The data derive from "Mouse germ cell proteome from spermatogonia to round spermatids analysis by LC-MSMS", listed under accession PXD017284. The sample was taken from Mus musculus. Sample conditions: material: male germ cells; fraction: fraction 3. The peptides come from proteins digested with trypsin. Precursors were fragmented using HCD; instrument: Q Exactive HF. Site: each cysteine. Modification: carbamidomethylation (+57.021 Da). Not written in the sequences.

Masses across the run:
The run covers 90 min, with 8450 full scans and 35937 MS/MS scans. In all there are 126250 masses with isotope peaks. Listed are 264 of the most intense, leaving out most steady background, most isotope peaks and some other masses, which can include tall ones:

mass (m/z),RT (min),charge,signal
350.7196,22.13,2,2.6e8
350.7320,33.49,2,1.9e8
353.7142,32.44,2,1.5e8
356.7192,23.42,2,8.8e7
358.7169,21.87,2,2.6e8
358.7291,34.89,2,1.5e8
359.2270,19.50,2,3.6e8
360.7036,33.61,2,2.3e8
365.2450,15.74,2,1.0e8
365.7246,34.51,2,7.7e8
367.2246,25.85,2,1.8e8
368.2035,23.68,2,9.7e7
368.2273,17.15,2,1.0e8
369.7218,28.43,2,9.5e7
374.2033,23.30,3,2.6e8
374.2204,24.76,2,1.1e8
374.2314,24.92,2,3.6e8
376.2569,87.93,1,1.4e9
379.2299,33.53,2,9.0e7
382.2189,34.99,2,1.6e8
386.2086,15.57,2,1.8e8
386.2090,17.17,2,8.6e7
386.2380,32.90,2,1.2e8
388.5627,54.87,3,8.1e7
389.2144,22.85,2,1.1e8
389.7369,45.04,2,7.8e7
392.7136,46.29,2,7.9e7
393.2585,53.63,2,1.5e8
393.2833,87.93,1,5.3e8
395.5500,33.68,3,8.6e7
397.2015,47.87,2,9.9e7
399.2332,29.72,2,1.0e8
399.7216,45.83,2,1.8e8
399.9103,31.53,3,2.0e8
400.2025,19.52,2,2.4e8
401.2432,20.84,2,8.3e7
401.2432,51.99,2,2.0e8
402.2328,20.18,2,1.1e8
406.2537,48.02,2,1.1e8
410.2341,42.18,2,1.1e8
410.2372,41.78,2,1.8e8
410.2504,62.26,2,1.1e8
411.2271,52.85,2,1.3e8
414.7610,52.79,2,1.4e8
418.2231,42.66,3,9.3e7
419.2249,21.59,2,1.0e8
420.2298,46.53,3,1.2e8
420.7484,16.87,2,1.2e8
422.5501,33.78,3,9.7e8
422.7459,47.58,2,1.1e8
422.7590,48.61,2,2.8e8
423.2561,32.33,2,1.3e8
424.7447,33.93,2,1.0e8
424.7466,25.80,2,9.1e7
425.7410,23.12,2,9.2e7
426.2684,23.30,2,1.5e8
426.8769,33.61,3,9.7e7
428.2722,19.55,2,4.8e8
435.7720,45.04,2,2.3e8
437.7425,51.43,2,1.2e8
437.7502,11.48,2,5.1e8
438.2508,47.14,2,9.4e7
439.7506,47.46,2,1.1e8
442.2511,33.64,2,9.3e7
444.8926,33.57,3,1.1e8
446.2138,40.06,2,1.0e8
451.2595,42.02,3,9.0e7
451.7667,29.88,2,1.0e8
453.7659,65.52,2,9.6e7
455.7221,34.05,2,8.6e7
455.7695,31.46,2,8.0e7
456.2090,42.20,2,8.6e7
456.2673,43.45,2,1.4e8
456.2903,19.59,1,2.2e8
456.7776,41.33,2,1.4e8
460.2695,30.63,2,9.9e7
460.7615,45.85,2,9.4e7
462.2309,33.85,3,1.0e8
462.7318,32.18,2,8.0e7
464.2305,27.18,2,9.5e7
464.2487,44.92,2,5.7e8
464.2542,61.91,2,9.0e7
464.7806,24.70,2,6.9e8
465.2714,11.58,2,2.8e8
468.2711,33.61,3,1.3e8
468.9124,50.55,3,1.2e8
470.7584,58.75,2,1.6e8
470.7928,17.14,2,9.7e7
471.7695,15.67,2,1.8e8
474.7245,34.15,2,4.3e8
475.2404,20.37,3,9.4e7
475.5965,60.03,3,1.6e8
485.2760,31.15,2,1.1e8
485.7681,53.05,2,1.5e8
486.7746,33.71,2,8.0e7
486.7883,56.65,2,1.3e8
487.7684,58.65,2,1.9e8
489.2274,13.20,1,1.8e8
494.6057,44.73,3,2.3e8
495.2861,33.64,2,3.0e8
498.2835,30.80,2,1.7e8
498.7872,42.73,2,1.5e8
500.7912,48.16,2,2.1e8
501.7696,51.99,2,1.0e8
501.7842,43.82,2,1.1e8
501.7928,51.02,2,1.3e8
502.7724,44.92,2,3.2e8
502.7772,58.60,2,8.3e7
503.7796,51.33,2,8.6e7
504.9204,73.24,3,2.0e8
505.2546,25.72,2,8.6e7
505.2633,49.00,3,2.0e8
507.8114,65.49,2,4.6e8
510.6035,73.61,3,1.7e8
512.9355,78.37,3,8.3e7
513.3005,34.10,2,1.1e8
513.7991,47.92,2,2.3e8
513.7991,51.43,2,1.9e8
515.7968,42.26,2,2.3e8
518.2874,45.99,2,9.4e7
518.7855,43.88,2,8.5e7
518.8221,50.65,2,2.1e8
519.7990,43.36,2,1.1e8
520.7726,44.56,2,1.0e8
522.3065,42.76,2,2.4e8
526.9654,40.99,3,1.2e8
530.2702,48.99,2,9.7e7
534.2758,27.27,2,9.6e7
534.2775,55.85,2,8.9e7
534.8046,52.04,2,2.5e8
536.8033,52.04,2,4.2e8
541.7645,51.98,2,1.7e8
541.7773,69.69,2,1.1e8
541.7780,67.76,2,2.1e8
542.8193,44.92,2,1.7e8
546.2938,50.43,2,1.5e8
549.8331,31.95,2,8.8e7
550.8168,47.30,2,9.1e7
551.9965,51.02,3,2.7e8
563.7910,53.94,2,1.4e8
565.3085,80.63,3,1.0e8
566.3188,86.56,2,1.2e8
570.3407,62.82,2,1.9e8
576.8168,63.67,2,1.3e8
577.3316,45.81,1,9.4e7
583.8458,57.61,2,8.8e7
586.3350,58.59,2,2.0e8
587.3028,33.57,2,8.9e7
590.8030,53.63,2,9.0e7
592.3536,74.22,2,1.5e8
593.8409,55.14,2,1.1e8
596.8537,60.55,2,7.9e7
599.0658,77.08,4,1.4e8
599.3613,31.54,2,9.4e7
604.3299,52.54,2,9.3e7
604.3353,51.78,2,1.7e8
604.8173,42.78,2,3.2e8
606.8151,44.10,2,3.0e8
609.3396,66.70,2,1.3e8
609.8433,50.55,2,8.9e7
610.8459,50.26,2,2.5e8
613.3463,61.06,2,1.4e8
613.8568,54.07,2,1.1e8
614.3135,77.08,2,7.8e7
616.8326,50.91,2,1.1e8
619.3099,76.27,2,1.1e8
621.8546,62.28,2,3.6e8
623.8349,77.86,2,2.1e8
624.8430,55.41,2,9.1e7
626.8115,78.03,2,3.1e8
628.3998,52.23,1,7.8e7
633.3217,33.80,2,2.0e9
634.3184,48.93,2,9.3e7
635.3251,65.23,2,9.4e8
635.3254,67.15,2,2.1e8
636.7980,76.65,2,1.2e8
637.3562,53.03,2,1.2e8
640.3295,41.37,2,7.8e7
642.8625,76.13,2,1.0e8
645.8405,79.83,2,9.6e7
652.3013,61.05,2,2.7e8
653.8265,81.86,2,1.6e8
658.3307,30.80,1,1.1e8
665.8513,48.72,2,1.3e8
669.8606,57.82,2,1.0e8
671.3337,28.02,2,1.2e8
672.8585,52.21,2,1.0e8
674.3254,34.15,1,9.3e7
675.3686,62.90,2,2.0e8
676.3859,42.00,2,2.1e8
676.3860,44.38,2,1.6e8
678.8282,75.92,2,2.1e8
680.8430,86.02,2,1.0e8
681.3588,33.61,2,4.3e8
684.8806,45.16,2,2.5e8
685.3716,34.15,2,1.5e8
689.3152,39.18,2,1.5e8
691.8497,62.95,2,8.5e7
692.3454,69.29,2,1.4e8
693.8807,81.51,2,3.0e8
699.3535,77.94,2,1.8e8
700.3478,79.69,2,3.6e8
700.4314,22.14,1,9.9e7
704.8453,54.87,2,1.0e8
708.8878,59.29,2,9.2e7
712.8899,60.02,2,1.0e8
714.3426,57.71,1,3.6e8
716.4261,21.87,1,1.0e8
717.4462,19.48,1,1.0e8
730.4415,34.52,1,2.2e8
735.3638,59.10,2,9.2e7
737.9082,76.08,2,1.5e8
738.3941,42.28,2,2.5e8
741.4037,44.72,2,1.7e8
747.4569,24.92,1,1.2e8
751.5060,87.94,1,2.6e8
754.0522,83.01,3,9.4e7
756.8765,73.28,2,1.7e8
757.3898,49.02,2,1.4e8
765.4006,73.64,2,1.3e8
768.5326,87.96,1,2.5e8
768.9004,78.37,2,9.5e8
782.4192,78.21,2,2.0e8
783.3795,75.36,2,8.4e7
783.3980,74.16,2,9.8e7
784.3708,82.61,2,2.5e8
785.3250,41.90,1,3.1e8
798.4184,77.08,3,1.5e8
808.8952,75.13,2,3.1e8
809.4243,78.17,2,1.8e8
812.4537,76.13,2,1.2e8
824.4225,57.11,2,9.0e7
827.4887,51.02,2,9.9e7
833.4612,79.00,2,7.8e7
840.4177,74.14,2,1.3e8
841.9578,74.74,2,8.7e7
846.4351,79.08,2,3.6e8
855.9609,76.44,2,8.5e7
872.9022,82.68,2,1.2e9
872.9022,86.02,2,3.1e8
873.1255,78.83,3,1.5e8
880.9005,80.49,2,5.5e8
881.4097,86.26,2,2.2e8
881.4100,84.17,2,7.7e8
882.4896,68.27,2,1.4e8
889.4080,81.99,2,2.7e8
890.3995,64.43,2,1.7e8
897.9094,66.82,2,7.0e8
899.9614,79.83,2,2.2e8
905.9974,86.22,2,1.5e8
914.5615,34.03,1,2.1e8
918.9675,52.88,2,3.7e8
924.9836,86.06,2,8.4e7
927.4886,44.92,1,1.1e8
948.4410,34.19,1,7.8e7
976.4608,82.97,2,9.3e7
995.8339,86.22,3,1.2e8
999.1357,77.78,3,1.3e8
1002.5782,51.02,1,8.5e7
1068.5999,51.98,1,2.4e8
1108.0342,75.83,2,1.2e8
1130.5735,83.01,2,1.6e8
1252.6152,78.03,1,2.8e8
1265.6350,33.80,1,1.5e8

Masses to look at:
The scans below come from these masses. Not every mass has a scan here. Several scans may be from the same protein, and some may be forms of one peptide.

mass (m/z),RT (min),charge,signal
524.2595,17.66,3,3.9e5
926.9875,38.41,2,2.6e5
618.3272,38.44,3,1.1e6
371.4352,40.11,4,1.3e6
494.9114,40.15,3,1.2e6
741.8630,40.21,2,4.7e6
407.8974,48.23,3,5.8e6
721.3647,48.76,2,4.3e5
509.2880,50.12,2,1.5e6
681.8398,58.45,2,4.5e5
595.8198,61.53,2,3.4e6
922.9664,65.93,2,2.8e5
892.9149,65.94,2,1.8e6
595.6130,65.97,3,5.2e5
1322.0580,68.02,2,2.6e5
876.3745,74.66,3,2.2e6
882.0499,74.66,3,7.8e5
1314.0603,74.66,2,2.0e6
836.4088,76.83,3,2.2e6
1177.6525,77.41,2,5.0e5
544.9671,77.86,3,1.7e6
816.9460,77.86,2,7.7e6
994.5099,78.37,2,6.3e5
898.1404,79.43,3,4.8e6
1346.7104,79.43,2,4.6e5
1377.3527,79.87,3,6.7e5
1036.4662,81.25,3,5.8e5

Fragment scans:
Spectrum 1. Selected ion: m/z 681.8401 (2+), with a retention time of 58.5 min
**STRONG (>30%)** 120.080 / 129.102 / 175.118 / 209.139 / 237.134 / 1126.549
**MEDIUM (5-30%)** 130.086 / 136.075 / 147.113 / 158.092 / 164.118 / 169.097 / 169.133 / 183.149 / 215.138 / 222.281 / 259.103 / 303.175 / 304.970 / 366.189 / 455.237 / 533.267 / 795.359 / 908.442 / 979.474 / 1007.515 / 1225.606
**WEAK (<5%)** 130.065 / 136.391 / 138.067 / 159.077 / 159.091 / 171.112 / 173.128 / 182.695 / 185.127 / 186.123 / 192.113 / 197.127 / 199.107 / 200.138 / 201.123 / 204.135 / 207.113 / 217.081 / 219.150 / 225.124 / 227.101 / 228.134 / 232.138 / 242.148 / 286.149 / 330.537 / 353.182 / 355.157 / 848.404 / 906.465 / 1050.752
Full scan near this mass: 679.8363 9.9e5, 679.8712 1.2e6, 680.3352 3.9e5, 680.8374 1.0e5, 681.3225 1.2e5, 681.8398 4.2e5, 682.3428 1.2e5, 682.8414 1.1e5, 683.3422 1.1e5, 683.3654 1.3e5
Suggested sequence: HVFAIFN(deam)TEQR
Confidence: 60%
Competing matches: HVFALFN(deam)TEQR (35%)
What each peak is, taking the likeliest candidate: immonium F = 120.080, y1-NH3 = 158.092, y1 = 175.118, internal-AI = 185.127, a2 = 209.139, internal-N(deam)T = 217.081, b2 = 237.134, y2-NH3 = 286.149, y2 = 303.175, b3-H2O = 366.189, b4 = 455.237, y4 = 533.267, y6 = 795.359, y7 = 908.442, y8 = 979.474, y9 = 1126.549, y10 = 1225.606

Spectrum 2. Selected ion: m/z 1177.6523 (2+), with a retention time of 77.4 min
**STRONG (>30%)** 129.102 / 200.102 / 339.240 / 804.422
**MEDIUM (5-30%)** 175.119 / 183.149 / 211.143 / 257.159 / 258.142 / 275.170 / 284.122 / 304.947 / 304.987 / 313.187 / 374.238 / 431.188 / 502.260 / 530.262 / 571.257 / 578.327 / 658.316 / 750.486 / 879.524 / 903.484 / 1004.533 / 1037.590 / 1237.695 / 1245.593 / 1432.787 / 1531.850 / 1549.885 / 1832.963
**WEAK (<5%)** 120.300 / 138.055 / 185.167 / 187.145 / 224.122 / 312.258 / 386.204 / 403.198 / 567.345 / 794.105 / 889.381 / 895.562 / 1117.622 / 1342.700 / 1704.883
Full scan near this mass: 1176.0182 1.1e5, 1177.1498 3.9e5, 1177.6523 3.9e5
Suggested sequence: AQLPLKVEVEEITVPEGFVQK as its M+1 isotope
Confidence: 99%
What each peak is: y1-H2O = 129.102, internal-LP-CO = 183.149, b2 = 200.102, internal-LP = 211.143, y2-H2O = 257.159, y2-NH3 = 258.142, y2 = 275.170, internal-PEG = 284.122, b3 = 313.187, internal-PLK = 339.240, y3 = 374.238, internal-PEGF = 431.188, internal-PEGFV = 530.262, internal-PLKVE = 567.345, y5 = 578.327, internal-PEGFVQ = 658.316, b7 = 750.486, y7 = 804.422, b8 = 879.524, y8 = 903.484, y9 = 1004.533, y10 = 1117.622, b13-H2O = 1432.787, b14-H2O = 1531.850, b14 = 1549.885

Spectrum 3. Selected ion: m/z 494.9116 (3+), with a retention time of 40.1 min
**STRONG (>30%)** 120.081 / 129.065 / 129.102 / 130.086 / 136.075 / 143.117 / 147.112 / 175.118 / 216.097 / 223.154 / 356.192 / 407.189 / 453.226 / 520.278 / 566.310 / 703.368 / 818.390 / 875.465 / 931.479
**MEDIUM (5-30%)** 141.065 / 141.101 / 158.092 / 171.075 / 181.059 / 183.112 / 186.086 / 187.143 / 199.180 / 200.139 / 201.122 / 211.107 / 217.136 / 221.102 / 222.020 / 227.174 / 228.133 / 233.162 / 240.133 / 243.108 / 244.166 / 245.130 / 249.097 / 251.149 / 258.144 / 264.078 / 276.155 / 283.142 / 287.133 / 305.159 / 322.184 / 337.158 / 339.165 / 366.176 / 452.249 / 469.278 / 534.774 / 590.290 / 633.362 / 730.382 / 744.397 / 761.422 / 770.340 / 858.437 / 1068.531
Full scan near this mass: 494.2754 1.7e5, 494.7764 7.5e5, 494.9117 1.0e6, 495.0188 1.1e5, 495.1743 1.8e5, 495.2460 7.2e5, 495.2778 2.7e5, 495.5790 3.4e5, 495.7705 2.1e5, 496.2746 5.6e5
Suggested sequence: TNAQHLDHIMFR
Confidence: 99%
What each peak is: immonium F = 120.081, y1-NH3 = 158.092, y1 = 175.118, b2 = 216.097, b3 = 287.133, y2-NH3 = 305.159, y2 = 322.184, internal-AQH = 337.158, internal-HLD = 366.176, y3 = 453.226, y8^2 = 534.774, y4 = 566.310, y9-NH3^2 = 590.290, y5 = 703.368, y6 = 818.390, y7 = 931.479, y8 = 1068.531
Looks chimeric with: INQLLMEK [z=2] - y1 = 147.112, b2 = 228.133, y2 = 276.155, b3 = 356.192, b4 = 469.278, y4 = 520.278, y5 = 633.362, y6 = 761.422, y7 = 875.465

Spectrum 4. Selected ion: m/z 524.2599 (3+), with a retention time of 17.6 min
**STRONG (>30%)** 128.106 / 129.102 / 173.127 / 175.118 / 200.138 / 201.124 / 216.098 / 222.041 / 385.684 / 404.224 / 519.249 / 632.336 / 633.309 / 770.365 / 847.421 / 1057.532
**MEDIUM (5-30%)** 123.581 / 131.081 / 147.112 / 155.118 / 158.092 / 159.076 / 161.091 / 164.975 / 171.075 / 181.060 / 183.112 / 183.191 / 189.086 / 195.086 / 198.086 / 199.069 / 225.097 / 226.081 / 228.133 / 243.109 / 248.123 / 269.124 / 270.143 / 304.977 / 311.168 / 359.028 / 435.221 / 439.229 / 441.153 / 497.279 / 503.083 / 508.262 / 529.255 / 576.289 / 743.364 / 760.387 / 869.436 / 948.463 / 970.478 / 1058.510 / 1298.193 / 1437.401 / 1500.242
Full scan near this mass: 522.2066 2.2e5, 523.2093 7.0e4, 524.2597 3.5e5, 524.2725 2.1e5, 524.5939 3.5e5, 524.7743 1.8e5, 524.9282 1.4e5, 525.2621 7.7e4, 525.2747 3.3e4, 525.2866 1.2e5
Suggested sequence: ASQNISTVHGHYTR
Confidence: 99%
What each peak is: a2 = 131.081, y1-NH3 = 158.092, b2 = 159.076, y1 = 175.118, b3-H2O = 269.124, y6^2 = 385.684, y7^2 = 435.221, y3 = 439.229, y9^2 = 529.255, y4 = 576.289, y5 = 633.309, y6 = 770.365, y7 = 869.436, y8 = 970.478

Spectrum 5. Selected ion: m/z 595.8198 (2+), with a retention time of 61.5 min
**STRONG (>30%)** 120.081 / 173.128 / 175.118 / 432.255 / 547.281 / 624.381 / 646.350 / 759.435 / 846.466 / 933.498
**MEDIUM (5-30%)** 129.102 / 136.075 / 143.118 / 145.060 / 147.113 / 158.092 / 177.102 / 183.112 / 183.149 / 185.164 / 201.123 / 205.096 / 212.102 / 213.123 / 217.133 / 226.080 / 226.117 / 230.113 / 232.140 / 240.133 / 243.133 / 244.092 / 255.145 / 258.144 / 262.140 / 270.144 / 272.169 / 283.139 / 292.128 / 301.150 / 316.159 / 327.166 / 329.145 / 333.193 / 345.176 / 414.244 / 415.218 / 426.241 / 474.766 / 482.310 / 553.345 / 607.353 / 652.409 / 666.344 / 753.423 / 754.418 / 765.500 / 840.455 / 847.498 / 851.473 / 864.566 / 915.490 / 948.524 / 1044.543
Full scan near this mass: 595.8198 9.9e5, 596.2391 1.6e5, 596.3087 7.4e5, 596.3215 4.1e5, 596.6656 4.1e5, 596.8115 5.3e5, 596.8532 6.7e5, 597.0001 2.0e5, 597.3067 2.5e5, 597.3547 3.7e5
Suggested sequence: SGLSSLVDVTGR
Confidence: 99%
What each peak is: b2 = 145.060, y1-NH3 = 158.092, internal-LS-CO = 173.128, y1 = 175.118, internal-LS-H2O = 183.112, internal-LS = 201.123, y2 = 232.140, b3-H2O = 240.133, b3 = 258.144, y3-NH3 = 316.159, b4-H2O = 327.166, b4 = 345.176, y4-H2O = 414.244, internal-SLVD = 415.218, y4 = 432.255, y5 = 547.281, y6 = 646.350, y7 = 759.435, y8 = 846.466, y9-H2O = 915.490, y9 = 933.498

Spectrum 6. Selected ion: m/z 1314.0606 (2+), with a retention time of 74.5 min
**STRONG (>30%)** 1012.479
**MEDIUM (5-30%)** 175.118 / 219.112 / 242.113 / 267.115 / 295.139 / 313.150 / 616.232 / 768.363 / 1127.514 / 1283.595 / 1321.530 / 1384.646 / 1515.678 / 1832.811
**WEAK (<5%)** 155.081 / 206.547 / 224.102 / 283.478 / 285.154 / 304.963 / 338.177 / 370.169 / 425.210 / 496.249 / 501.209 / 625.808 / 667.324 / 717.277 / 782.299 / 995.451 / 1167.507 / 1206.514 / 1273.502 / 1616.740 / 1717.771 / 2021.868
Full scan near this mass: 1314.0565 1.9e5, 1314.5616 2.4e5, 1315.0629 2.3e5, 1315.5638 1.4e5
Suggested sequence: YMPGSAGMDTTMTGVDPFTGNSAYR
Confidence: 99%
What each peak is: internal-PG = 155.081, y1 = 175.118, internal-PGS-H2O = 224.102, internal-PGS = 242.113, a2 = 267.115, internal-PGSA = 313.150, y2 = 338.177, internal-PGSAG = 370.169, y4 = 496.249, internal-PGSAGM = 501.209, y6 = 667.324, y7 = 768.363, y9-NH3 = 995.451, y9 = 1012.479, y10 = 1127.514, y12 = 1283.595, y13 = 1384.646, y14 = 1515.678, y15 = 1616.740, y16 = 1717.771, y17 = 1832.811

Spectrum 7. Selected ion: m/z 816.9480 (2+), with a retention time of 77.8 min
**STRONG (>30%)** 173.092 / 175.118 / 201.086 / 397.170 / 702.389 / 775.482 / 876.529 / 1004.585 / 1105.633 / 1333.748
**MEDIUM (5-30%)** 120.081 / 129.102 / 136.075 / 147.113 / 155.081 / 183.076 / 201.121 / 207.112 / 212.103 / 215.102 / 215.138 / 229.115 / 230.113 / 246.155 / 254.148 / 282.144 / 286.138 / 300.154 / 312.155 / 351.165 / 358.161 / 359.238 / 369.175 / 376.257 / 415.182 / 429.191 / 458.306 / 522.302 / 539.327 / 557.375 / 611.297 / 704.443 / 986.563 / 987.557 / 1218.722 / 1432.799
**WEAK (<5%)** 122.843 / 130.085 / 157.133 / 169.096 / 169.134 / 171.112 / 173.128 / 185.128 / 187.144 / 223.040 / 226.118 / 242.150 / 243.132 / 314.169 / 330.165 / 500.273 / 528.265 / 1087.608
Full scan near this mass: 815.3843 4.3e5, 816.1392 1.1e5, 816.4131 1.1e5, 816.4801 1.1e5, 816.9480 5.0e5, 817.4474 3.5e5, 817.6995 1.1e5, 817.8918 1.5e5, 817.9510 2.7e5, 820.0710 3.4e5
Suggested sequence: EAVDLTQTAFVVIAR
Confidence: 99%
What each peak is: immonium F = 120.081, internal-IA-CO = 157.133, internal-AV = 171.112, a2 = 173.092, y1 = 175.118, b2-H2O = 183.076, internal-IA = 185.128, internal-LT-CO = 187.144, b2 = 201.086, internal-TQ-H2O = 212.103, internal-VD = 215.102, internal-LT = 215.138, internal-TQ = 230.113, y2 = 246.155, b3-H2O = 282.144, internal-AVD = 286.138, b3 = 300.154, internal-DLT-H2O = 312.155, internal-DLT = 330.165, y3 = 359.238, b4-H2O = 397.170, b4 = 415.182, y4 = 458.306, a5 = 500.273, b5 = 528.265, y5 = 557.375, b6-H2O = 611.297, y6 = 704.443, y7 = 775.482, y8 = 876.529, y9-NH3 = 987.557, y9 = 1004.585, y10 = 1105.633, y11 = 1218.722, y12 = 1333.748, y13 = 1432.799

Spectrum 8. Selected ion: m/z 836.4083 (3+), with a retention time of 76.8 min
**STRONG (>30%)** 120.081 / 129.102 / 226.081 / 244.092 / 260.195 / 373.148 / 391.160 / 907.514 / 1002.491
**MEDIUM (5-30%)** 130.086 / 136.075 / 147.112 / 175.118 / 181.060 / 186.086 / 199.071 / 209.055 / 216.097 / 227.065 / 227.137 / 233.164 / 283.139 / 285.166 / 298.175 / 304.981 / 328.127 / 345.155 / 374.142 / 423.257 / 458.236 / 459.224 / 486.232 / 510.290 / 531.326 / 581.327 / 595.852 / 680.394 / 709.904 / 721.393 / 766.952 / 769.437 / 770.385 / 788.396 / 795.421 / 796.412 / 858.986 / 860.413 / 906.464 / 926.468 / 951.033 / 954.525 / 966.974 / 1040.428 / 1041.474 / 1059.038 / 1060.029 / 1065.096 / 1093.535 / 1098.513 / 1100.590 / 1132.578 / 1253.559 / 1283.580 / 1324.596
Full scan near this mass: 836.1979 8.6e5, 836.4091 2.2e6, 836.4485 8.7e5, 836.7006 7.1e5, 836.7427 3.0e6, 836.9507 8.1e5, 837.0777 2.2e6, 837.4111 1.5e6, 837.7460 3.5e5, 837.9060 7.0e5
Suggested sequence: ENFLAGRPPELGQGDMDVASYLK
Confidence: 99%
What each peak is: immonium F = 120.081, y1-H2O = 129.102, y1-NH3 = 130.086, immonium Y = 136.075, y1 = 147.112, internal-GQ = 186.086, a2 = 216.097, b2-H2O = 226.081, b2-NH3 = 227.065, b2 = 244.092, y2 = 260.195, internal-AGR = 285.166, b3-H2O = 373.148, b3 = 391.160, y3 = 423.257, b4-H2O = 486.232, y4 = 510.290, y5 = 581.327, y6 = 680.394, b7-H2O = 770.385, b7 = 788.396, y7 = 795.421, y16^2 = 860.413, y8 = 926.468, y18^2 = 966.974, y19^2 = 1002.491, y20^2 = 1059.038, b10-H2O = 1093.535, y10 = 1098.513, y21^2 = 1132.578, y12 = 1283.580

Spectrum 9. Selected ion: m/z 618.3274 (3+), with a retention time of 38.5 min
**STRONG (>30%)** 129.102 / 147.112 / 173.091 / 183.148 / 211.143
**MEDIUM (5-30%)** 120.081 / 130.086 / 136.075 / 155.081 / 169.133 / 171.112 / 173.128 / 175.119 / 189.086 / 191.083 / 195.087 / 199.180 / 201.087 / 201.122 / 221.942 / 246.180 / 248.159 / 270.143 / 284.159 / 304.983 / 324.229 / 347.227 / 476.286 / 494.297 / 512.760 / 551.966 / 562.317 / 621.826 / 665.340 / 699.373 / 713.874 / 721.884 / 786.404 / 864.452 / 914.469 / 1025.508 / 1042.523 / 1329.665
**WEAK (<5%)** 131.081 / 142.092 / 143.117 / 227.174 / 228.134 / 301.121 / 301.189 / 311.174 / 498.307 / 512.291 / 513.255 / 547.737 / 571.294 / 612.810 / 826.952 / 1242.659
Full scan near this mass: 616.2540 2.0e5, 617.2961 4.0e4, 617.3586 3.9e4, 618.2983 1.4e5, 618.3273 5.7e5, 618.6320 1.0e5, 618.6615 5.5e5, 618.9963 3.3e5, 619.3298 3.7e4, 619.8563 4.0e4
Suggested sequence: AEPLISTVQQSHSQTVK
Confidence: 99%
What each peak is: y1-H2O = 129.102, y1-NH3 = 130.086, y1 = 147.112, a2 = 173.091, internal-IS-CO = 173.128, internal-PL-CO = 183.148, internal-ST = 189.086, internal-LI-CO = 199.180, b2 = 201.087, internal-IS = 201.122, internal-PL = 211.143, internal-LI = 227.174, internal-VQ = 228.134, y2 = 246.180, a3 = 270.143, internal-PLI = 324.229, y3 = 347.227, y9-H2O^2 = 512.760, y9-NH3^2 = 513.255, y5 = 562.317, y10^2 = 571.294, y11-H2O^2 = 612.810, y11^2 = 621.826, y12^2 = 665.340, y6 = 699.373, y13^2 = 721.884, y7 = 786.404, y15^2 = 826.952, y8 = 914.469, y9-NH3 = 1025.508, y9 = 1042.523, y11 = 1242.659, y12 = 1329.665

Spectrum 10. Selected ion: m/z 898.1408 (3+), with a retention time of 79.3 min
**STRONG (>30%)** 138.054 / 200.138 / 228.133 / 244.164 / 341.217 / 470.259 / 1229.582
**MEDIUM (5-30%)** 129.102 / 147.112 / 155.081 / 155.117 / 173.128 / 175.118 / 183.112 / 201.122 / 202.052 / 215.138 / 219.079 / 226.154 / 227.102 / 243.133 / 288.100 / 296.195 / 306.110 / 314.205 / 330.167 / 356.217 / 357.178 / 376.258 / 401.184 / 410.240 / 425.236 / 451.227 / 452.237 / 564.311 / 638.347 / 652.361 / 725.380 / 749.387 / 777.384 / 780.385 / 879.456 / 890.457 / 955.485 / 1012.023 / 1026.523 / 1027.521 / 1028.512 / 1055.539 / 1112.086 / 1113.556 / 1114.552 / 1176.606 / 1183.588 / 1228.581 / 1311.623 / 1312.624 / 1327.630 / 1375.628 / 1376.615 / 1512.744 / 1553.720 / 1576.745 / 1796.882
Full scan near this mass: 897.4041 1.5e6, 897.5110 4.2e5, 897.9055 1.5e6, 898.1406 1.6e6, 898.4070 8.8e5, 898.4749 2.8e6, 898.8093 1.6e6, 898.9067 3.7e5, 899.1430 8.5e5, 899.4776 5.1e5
Suggested sequence: NLIELSLLPSDTGRPDVFSPAPEPK
Confidence: 99%
What each peak is: y1-H2O = 129.102, y1 = 147.112, internal-LS-CO = 173.128, internal-LS-H2O = 183.112, a2 = 200.138, internal-LS = 201.122, internal-IE-CO = 215.138, y2-H2O = 226.154, internal-PE = 227.102, b2 = 228.133, internal-IE = 243.133, y2 = 244.164, internal-LSL-H2O = 296.195, internal-LSL = 314.205, internal-ELS = 330.167, b3 = 341.217, internal-LIE = 356.217, b4 = 470.259, y6 = 638.347, b6-H2O = 652.361, y7 = 725.380, y14^2 = 749.387, y18^2 = 955.485, y19^2 = 1012.023, y20^2 = 1055.539, b21^2 = 1112.086, y22^2 = 1176.606, y11 = 1183.588, y17 = 1796.882

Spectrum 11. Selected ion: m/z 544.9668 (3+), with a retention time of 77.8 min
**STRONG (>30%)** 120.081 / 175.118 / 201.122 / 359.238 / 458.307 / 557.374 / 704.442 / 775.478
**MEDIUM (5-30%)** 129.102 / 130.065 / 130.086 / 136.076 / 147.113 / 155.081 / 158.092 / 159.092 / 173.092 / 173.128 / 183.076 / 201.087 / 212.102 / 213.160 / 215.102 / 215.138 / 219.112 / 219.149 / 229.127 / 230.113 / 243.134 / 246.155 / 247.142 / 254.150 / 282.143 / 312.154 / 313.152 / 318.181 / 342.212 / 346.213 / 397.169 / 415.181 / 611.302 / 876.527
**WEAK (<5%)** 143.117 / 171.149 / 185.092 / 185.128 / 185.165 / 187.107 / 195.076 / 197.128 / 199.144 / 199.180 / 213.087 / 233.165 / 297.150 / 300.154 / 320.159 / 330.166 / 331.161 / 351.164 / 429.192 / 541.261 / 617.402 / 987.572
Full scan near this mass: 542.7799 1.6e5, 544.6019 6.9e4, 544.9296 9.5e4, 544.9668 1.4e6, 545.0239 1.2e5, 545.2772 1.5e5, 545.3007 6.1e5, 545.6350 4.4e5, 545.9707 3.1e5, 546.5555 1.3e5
The same neutral mass as scan 7, in a different charge state and at about the same time. Shared peaks include scan 7's y1, y2, y3, y4, y5, y6, y7 and y8.
Suggested sequence: EAVDLTQTAFVVIAR
Confidence: 99%
What each peak is: immonium F = 120.081, y1-NH3 = 158.092, internal-VV-CO = 171.149, a2 = 173.092, y1 = 175.118, b2-H2O = 183.076, internal-IA = 185.128, internal-VI-CO = 185.165, internal-VD-CO = 187.107, internal-LT-H2O = 197.128, internal-VV = 199.144, b2 = 201.087, internal-TQ-H2O = 212.102, internal-VI = 213.160, internal-VD = 215.102, internal-LT = 215.138, internal-AF = 219.112, internal-FV-CO = 219.149, y2-NH3 = 229.127, internal-TQ = 230.113, y2 = 246.155, internal-FV = 247.142, b3-H2O = 282.143, b3 = 300.154, internal-DLT-H2O = 312.154, internal-TQT-H2O = 313.152, internal-AFV = 318.181, internal-TAF = 320.159, internal-DLT = 330.166, internal-TQT = 331.161, y3-NH3 = 342.212, internal-FVV = 346.213, y3 = 359.238, b4-H2O = 397.169, b4 = 415.181, y4 = 458.307, y5 = 557.374, b6-H2O = 611.302, y6 = 704.442, y7 = 775.478, y8 = 876.527

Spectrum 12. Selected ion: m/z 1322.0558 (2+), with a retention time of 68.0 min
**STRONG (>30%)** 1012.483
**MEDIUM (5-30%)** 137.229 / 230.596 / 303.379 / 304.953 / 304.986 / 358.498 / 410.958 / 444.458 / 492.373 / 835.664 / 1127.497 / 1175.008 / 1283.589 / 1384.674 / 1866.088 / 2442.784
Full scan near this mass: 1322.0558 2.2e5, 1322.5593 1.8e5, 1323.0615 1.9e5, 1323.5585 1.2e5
Suggested sequence: YMPGSAGM(ox)DTTMTGVDPFTGNSAYR
Confidence: 35%
Competing matches: YMPGSAGMDTTM(ox)TGVDPFTGNSAYR (25%)
What each peak is, taking the likeliest candidate: y9 = 1012.483, y10 = 1127.497, y23^2 = 1175.008, y12 = 1283.589, y13 = 1384.674

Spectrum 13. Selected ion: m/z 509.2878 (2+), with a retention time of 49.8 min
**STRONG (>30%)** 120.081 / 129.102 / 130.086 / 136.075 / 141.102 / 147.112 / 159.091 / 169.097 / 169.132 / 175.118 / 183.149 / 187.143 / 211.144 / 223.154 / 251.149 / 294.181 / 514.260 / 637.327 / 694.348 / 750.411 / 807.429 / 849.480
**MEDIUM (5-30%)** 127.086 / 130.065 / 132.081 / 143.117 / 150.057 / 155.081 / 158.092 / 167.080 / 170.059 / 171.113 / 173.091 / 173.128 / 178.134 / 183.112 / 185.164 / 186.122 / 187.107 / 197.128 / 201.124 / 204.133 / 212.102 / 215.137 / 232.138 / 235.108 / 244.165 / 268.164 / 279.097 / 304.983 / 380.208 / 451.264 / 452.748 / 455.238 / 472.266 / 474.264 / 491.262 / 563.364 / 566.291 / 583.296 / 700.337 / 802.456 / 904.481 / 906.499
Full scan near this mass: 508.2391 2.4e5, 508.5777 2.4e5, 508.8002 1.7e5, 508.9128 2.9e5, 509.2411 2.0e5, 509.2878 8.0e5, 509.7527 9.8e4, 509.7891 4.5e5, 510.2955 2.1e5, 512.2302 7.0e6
Suggested sequence: APVLYLEGR
Confidence: 99%
What each peak is: immonium Y = 136.075, a2 = 141.102, y1-NH3 = 158.092, b2 = 169.097, y1 = 175.118, y2 = 232.138, b3 = 268.164, y4 = 474.264, y5 = 637.327, y6 = 750.411, y7 = 849.480

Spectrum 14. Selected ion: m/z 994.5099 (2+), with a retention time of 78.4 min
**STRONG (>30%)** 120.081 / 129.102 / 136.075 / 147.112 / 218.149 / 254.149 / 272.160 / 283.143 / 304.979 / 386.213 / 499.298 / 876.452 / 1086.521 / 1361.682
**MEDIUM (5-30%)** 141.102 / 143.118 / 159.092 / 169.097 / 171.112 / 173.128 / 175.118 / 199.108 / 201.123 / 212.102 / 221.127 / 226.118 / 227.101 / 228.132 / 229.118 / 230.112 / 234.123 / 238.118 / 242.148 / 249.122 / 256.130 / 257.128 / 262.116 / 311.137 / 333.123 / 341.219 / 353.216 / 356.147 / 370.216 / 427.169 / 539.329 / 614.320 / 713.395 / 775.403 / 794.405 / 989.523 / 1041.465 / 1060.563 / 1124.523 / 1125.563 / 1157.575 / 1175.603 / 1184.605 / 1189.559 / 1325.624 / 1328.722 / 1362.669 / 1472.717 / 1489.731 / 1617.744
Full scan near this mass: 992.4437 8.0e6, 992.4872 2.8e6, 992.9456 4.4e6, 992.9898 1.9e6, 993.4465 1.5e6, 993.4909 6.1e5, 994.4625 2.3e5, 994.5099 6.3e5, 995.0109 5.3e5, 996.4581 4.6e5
Suggested sequence: GLTVQQWDAIYVDLPNR
Confidence: 99%
What each peak is: immonium Y = 136.075, a2 = 143.118, immonium W = 159.092, b2 = 171.112, internal-TV-CO = 173.128, y1 = 175.118, internal-TV = 201.123, internal-PN = 212.102, internal-VQ = 228.132, internal-DL = 229.118, b3-H2O = 254.149, b3 = 272.160, b4-H2O = 353.216, y3 = 386.213, y4 = 499.298, y5 = 614.320, y6 = 713.395, y7 = 876.452, y9 = 1060.563, y10 = 1175.603, y11 = 1361.682, b13-NH3 = 1472.717, b13 = 1489.731

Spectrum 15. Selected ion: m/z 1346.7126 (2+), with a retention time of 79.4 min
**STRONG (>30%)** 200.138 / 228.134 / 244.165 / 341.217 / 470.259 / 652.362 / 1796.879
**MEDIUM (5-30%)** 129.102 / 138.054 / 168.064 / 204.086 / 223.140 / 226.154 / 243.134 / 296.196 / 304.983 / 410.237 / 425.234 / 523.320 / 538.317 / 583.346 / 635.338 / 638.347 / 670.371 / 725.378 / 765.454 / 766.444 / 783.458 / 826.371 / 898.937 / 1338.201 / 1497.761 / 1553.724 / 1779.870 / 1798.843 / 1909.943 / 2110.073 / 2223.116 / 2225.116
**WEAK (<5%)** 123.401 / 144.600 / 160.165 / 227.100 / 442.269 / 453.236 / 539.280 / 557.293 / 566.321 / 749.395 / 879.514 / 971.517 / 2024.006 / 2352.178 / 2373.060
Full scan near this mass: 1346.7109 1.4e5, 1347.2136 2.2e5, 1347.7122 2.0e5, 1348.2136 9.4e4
The same neutral mass as scan 10, in a different charge state and at about the same time. Shared peaks include scan 10's b2, b3, b4, y2, y6, y7, y14^2 and y17.
Suggested sequence: NLIELSLLPSDTGRPDVFSPAPEPK
Confidence: 99%
What each peak is: y1-H2O = 129.102, a2 = 200.138, y2-H2O = 226.154, internal-PE = 227.100, b2 = 228.134, internal-IE = 243.134, y2 = 244.165, b3 = 341.217, b4-NH3 = 453.236, b4 = 470.259, b5-NH3 = 566.321, b5 = 583.346, y6 = 638.347, b6-H2O = 652.362, b6 = 670.371, y7 = 725.378, y14^2 = 749.395, b7-H2O = 765.454, b7 = 783.458, b8-NH3 = 879.514, y17^2 = 898.937, y9 = 971.517, precursor-NH3^2 = 1338.201, y14 = 1497.761, y17 = 1796.879, y18 = 1909.943, y20 = 2110.073, y22 = 2352.178

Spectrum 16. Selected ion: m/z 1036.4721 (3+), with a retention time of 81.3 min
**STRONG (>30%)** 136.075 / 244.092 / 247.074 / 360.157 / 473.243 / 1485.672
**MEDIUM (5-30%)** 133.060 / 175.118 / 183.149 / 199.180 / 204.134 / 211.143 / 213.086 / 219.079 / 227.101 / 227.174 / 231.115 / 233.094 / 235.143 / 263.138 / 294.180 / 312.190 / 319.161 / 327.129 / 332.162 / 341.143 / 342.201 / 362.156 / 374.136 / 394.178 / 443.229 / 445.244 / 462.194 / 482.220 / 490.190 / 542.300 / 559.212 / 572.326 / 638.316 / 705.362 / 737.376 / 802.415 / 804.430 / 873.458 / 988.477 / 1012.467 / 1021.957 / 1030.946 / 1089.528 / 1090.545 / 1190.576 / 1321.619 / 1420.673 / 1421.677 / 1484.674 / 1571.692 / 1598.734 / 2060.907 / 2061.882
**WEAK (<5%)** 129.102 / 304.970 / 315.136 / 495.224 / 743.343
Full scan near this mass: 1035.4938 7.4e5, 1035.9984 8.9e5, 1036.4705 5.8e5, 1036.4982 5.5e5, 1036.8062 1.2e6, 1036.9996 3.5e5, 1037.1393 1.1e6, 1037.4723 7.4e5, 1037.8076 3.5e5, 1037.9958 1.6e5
Suggested sequence: DQPLTMVYVPDGGYSYMTTDATEFLHR
Confidence: 99%
What each peak is: immonium Y = 136.075, y1 = 175.118, b2 = 244.092, internal-PLT-H2O = 294.180, internal-PLT = 312.190, internal-PDGG = 327.129, internal-TMV = 332.162, b3 = 341.143, internal-MVY = 394.178, internal-PLTM = 443.229, internal-LTMV = 445.244, internal-PDGGY = 490.190, internal-TMVY = 495.224, internal-PLTMV = 542.300, y4 = 572.326, internal-PLTMVY = 705.362, y6 = 802.415, y7 = 873.458, y8 = 988.477, y18-H2O^2 = 1021.957, y18^2 = 1030.946, y9 = 1089.528, y10 = 1190.576, y11 = 1321.619, y12 = 1484.674, y12 13C = 1485.672, y13 = 1571.692, y18 = 2060.907

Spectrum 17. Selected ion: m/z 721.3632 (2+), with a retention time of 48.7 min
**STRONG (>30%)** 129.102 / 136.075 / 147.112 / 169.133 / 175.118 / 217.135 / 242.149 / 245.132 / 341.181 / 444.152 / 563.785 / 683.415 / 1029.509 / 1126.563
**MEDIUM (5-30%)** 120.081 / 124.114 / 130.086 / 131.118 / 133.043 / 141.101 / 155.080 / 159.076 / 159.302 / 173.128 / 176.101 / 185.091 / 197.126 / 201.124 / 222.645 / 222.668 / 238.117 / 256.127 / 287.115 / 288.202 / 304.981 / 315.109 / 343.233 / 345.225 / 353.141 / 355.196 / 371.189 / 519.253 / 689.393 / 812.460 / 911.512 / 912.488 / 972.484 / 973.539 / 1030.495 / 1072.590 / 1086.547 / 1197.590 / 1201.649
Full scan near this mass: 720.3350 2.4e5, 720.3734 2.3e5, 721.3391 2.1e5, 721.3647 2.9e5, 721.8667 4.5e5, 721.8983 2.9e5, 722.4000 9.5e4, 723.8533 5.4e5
Suggested sequence: LMAPGCEPLAVQR
Confidence: 99%
What each peak is: immonium C(cam) = 133.043, internal-PG = 155.080, y1 = 175.118, a2 = 217.135, b2 = 245.132, internal-PGC = 315.109, internal-PGCE = 444.152, y10^2 = 563.785, y6 = 683.415, y7 = 812.460, y8 = 972.484, y9 = 1029.509, y10 = 1126.563, y11 = 1197.590

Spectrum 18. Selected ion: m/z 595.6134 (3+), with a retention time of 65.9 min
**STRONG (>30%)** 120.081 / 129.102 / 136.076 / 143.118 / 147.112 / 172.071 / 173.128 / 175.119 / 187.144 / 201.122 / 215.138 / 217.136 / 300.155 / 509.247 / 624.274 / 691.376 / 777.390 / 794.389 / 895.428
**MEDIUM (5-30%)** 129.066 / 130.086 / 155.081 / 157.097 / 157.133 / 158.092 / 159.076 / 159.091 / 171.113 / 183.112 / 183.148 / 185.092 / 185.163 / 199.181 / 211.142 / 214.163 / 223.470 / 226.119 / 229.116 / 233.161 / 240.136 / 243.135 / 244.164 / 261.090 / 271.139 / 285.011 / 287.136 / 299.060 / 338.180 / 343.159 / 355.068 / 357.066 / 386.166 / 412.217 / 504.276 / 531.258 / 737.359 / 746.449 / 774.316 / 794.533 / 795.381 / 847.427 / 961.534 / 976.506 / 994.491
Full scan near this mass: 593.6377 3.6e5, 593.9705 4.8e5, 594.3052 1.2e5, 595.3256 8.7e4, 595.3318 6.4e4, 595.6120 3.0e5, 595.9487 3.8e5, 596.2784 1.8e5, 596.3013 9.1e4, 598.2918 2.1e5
Suggested sequence: MLTNAMEVTGLDGNYR
Confidence: 99%
What each peak is: immonium Y = 136.076, y1-NH3 = 158.092, y1 = 175.119, a2 = 217.136, internal-TNA = 287.136, y2 = 338.180, internal-GLDG = 343.159, y4 = 509.247, b5 = 531.258, y5 = 624.274, y6 = 737.359, b7-NH3 = 774.316, y8 = 895.428, y9 = 994.491

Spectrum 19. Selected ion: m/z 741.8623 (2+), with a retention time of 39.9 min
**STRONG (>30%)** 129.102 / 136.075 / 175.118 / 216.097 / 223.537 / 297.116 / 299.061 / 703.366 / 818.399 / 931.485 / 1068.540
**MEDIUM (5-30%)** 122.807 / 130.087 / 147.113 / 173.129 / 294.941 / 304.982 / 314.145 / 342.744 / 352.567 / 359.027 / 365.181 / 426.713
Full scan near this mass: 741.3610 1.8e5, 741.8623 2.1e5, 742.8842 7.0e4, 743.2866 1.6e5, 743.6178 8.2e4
Same neutral mass as scan 3, in a different charge state and at about the same time. Shared peaks include that scan's b2, y1, y5, y6, y7 and y8.
Suggested sequence: TNAQHLDHIMFR
Confidence: 99%
What each peak is: y1 = 175.118, b2 = 216.097, internal-NAQ = 314.145, y5 = 703.366, y6 = 818.399, y7 = 931.485, y8 = 1068.540

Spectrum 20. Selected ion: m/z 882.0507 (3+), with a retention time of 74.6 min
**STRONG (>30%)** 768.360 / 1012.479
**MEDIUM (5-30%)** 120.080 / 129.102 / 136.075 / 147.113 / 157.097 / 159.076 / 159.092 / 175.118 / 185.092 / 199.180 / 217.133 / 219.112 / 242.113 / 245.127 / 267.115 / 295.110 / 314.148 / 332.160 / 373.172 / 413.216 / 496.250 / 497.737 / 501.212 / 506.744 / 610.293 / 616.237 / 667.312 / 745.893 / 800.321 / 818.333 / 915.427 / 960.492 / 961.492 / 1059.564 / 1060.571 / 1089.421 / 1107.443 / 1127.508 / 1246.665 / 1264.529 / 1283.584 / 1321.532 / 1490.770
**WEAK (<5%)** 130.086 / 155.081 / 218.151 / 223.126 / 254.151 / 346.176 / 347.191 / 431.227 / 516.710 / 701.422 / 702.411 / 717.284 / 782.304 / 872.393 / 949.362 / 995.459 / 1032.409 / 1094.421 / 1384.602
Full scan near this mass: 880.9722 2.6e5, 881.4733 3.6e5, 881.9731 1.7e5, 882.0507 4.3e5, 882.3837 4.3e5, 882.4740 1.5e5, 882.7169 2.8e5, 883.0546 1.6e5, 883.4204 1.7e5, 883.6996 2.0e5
Suggested sequence: YMPGSAGMDTTM(ox)TGVDPFTGNSAYR as its M+1 isotope
Confidence: 75%
Competing matches: YMPGSAGM(ox)DTTMTGVDPFTGNSAYR as its M+1 isotope (10%)
What each peak is, taking the likeliest candidate: immonium F = 120.080, internal-GV-CO = 129.102, immonium Y = 136.075, internal-PG = 155.081, internal-GV = 157.097, internal-SA = 159.076, y1 = 175.118, internal-PF-CO = 217.133, internal-PGS = 242.113, internal-PF = 245.127, a2 = 267.115, b2 = 295.110, internal-PFT = 346.176, internal-TGVD = 373.172, y4 = 496.250, y9-H2O^2 = 497.737, internal-PGSAGM = 501.212, y9^2 = 506.744, y5 = 610.293, y6 = 667.312, y7 = 768.360, y8 = 915.427, y9-NH3 = 995.459, y9 = 1012.479, b11-H2O = 1094.421, y10 = 1127.508, y12 = 1283.584

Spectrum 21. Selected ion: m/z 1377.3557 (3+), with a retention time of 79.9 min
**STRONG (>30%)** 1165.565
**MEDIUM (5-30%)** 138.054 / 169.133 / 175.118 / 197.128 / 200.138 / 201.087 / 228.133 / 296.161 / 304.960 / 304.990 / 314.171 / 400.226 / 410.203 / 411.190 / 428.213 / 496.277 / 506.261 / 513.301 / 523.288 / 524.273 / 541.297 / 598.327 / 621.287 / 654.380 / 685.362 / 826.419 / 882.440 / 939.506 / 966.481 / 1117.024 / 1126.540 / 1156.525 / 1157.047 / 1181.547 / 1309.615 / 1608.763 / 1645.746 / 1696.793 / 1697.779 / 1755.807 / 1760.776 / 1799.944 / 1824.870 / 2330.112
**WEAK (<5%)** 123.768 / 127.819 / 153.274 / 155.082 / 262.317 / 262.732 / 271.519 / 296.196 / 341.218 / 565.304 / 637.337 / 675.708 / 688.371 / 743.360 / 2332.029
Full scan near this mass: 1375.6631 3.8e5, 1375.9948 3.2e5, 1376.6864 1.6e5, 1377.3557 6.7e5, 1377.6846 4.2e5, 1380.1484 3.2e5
Suggested sequence: EALNIIGDISTSTVSTPVPPPVDDTWLQNTSGHSPTPQR as its M+2 isotope
Confidence: 90%
What each peak is: internal-PV-CO = 169.133, y1 = 175.118, internal-PV = 197.128, internal-LN-CO = 200.138, b2 = 201.087, internal-LN = 228.133, b3-H2O = 296.161, b3 = 314.171, internal-LNI = 341.218, y3 = 400.226, b4-H2O = 410.203, b4-NH3 = 411.190, b4 = 428.213, internal-PPPVD = 506.261, a5 = 513.301, b5-H2O = 523.288, b5-NH3 = 524.273, b5 = 541.297, y5 = 598.327, internal-PPPVDD = 621.287, b6 = 654.380, y6 = 685.362, b8 = 826.419, b9 = 939.506, y9 = 966.481, y20^2 = 1117.024, y21-NH3^2 = 1157.047, y21^2 = 1165.565, y11 = 1181.547, y12 = 1309.615, y14 = 1608.763, y16 = 1824.870, y21 = 2330.112

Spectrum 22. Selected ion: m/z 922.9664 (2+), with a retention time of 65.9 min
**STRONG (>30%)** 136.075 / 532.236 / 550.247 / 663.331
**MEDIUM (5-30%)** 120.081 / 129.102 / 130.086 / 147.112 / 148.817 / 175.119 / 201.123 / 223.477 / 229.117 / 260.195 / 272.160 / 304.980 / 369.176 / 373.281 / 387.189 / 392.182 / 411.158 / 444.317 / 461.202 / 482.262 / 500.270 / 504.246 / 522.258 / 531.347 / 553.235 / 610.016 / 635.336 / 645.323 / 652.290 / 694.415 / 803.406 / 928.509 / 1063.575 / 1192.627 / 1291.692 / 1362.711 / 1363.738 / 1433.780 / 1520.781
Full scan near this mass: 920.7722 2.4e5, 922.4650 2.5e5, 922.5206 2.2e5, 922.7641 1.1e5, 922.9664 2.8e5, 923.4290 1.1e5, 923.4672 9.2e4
Suggested sequence: ADHSAAVENQLSGYLLR as its M+1 isotope
Confidence: 90%
What each peak is: immonium Y = 136.075, y1 = 175.119, b4 = 411.158, b6 = 553.235, b7 = 652.290, y9 = 1063.575, y10 = 1192.627, y11 = 1291.692, y12 = 1362.711, y13 = 1433.780, y14 = 1520.781

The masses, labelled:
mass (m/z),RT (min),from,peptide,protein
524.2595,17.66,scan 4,ASQNISTVHGHYTR,Jmjd1c
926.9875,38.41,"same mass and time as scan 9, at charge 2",AEPLISTVQQSHSQTVK,Ccdc73
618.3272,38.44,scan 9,AEPLISTVQQSHSQTVK,Ccdc73
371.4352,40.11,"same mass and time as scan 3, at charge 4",TNAQHLDHIMFR,Pgm3
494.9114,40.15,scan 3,TNAQHLDHIMFR,Pgm3
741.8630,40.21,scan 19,TNAQHLDHIMFR,Pgm3
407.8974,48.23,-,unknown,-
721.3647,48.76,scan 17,LMAPGCEPLAVQR,Fcsk
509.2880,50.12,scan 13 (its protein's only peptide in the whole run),APVLYLEGR,Dhx33 (rests on one peptide)
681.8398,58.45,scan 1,HVFAIFN(deam)TEQR (I or L uncertain),Dnm2 (or a close relative)
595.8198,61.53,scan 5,SGLSSLVDVTGR,Ccdc73
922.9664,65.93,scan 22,ADHSAAVENQLSGYLLR as its M+1 isotope,Farp2
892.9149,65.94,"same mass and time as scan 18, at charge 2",MLTNAMEVTGLDGNYR,Mtor
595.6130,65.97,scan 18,MLTNAMEVTGLDGNYR,Mtor
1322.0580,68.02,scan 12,YMPGSAGM(ox)DTTMTGVDPFTGNSAYR (only a guess),"Plaa, if the peptide is right"
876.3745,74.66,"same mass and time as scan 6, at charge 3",YMPGSAGMDTTMTGVDPFTGNSAYR,Plaa
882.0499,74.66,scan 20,YMPGSAGMDTTM(ox)TGVDPFTGNSAYR as its M+1 isotope (site uncertain),Plaa
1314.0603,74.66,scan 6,YMPGSAGMDTTMTGVDPFTGNSAYR,Plaa
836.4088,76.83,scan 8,ENFLAGRPPELGQGDMDVASYLK,Fcsk
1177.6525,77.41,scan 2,AQLPLKVEVEEITVPEGFVQK as its M+1 isotope,Fcsk
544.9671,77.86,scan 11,EAVDLTQTAFVVIAR,Pgm3
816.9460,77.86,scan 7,EAVDLTQTAFVVIAR,Pgm3
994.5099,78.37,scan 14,GLTVQQWDAIYVDLPNR,Pgm3
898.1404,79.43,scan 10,NLIELSLLPSDTGRPDVFSPAPEPK,Pdcd11
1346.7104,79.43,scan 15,NLIELSLLPSDTGRPDVFSPAPEPK,Pdcd11
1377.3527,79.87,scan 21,EALNIIGDISTSTVSTPVPPPVDDTWLQNTSGHSPTPQR as its M+2 isotope,Dnm2
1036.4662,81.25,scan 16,DQPLTMVYVPDGGYSYMTTDATEFLHR,Fcsk

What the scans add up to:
- Scans 1 and 21: 2 peptides of Dynamin-2 (Dnm2, P39054). These scans cover residues 584-594 and 731-769 of its 870 residues. 1 of the peptides could also come from a close relative.
- Scans 2, 8, 16 and 17: 4 peptides of L-fucose kinase (Fcsk, Q7TMC8). These scans cover residues 279-301, 313-339, 902-922 and 995-1007 of its 1090 residues.
- Scans 3, 7, 11, 14 and 19: 3 peptides of Phosphoacetylglucosamine mutase (Pgm3, Q9CYR6). These scans cover residues 30-41, 113-127 and 434-450 of its 542 residues.
- Scans 5 and 9: 2 peptides of Coiled-coil domain-containing protein 73 (Ccdc73, Q8CDM4). These scans cover residues 810-821 and 996-1012 of its 1066 residues.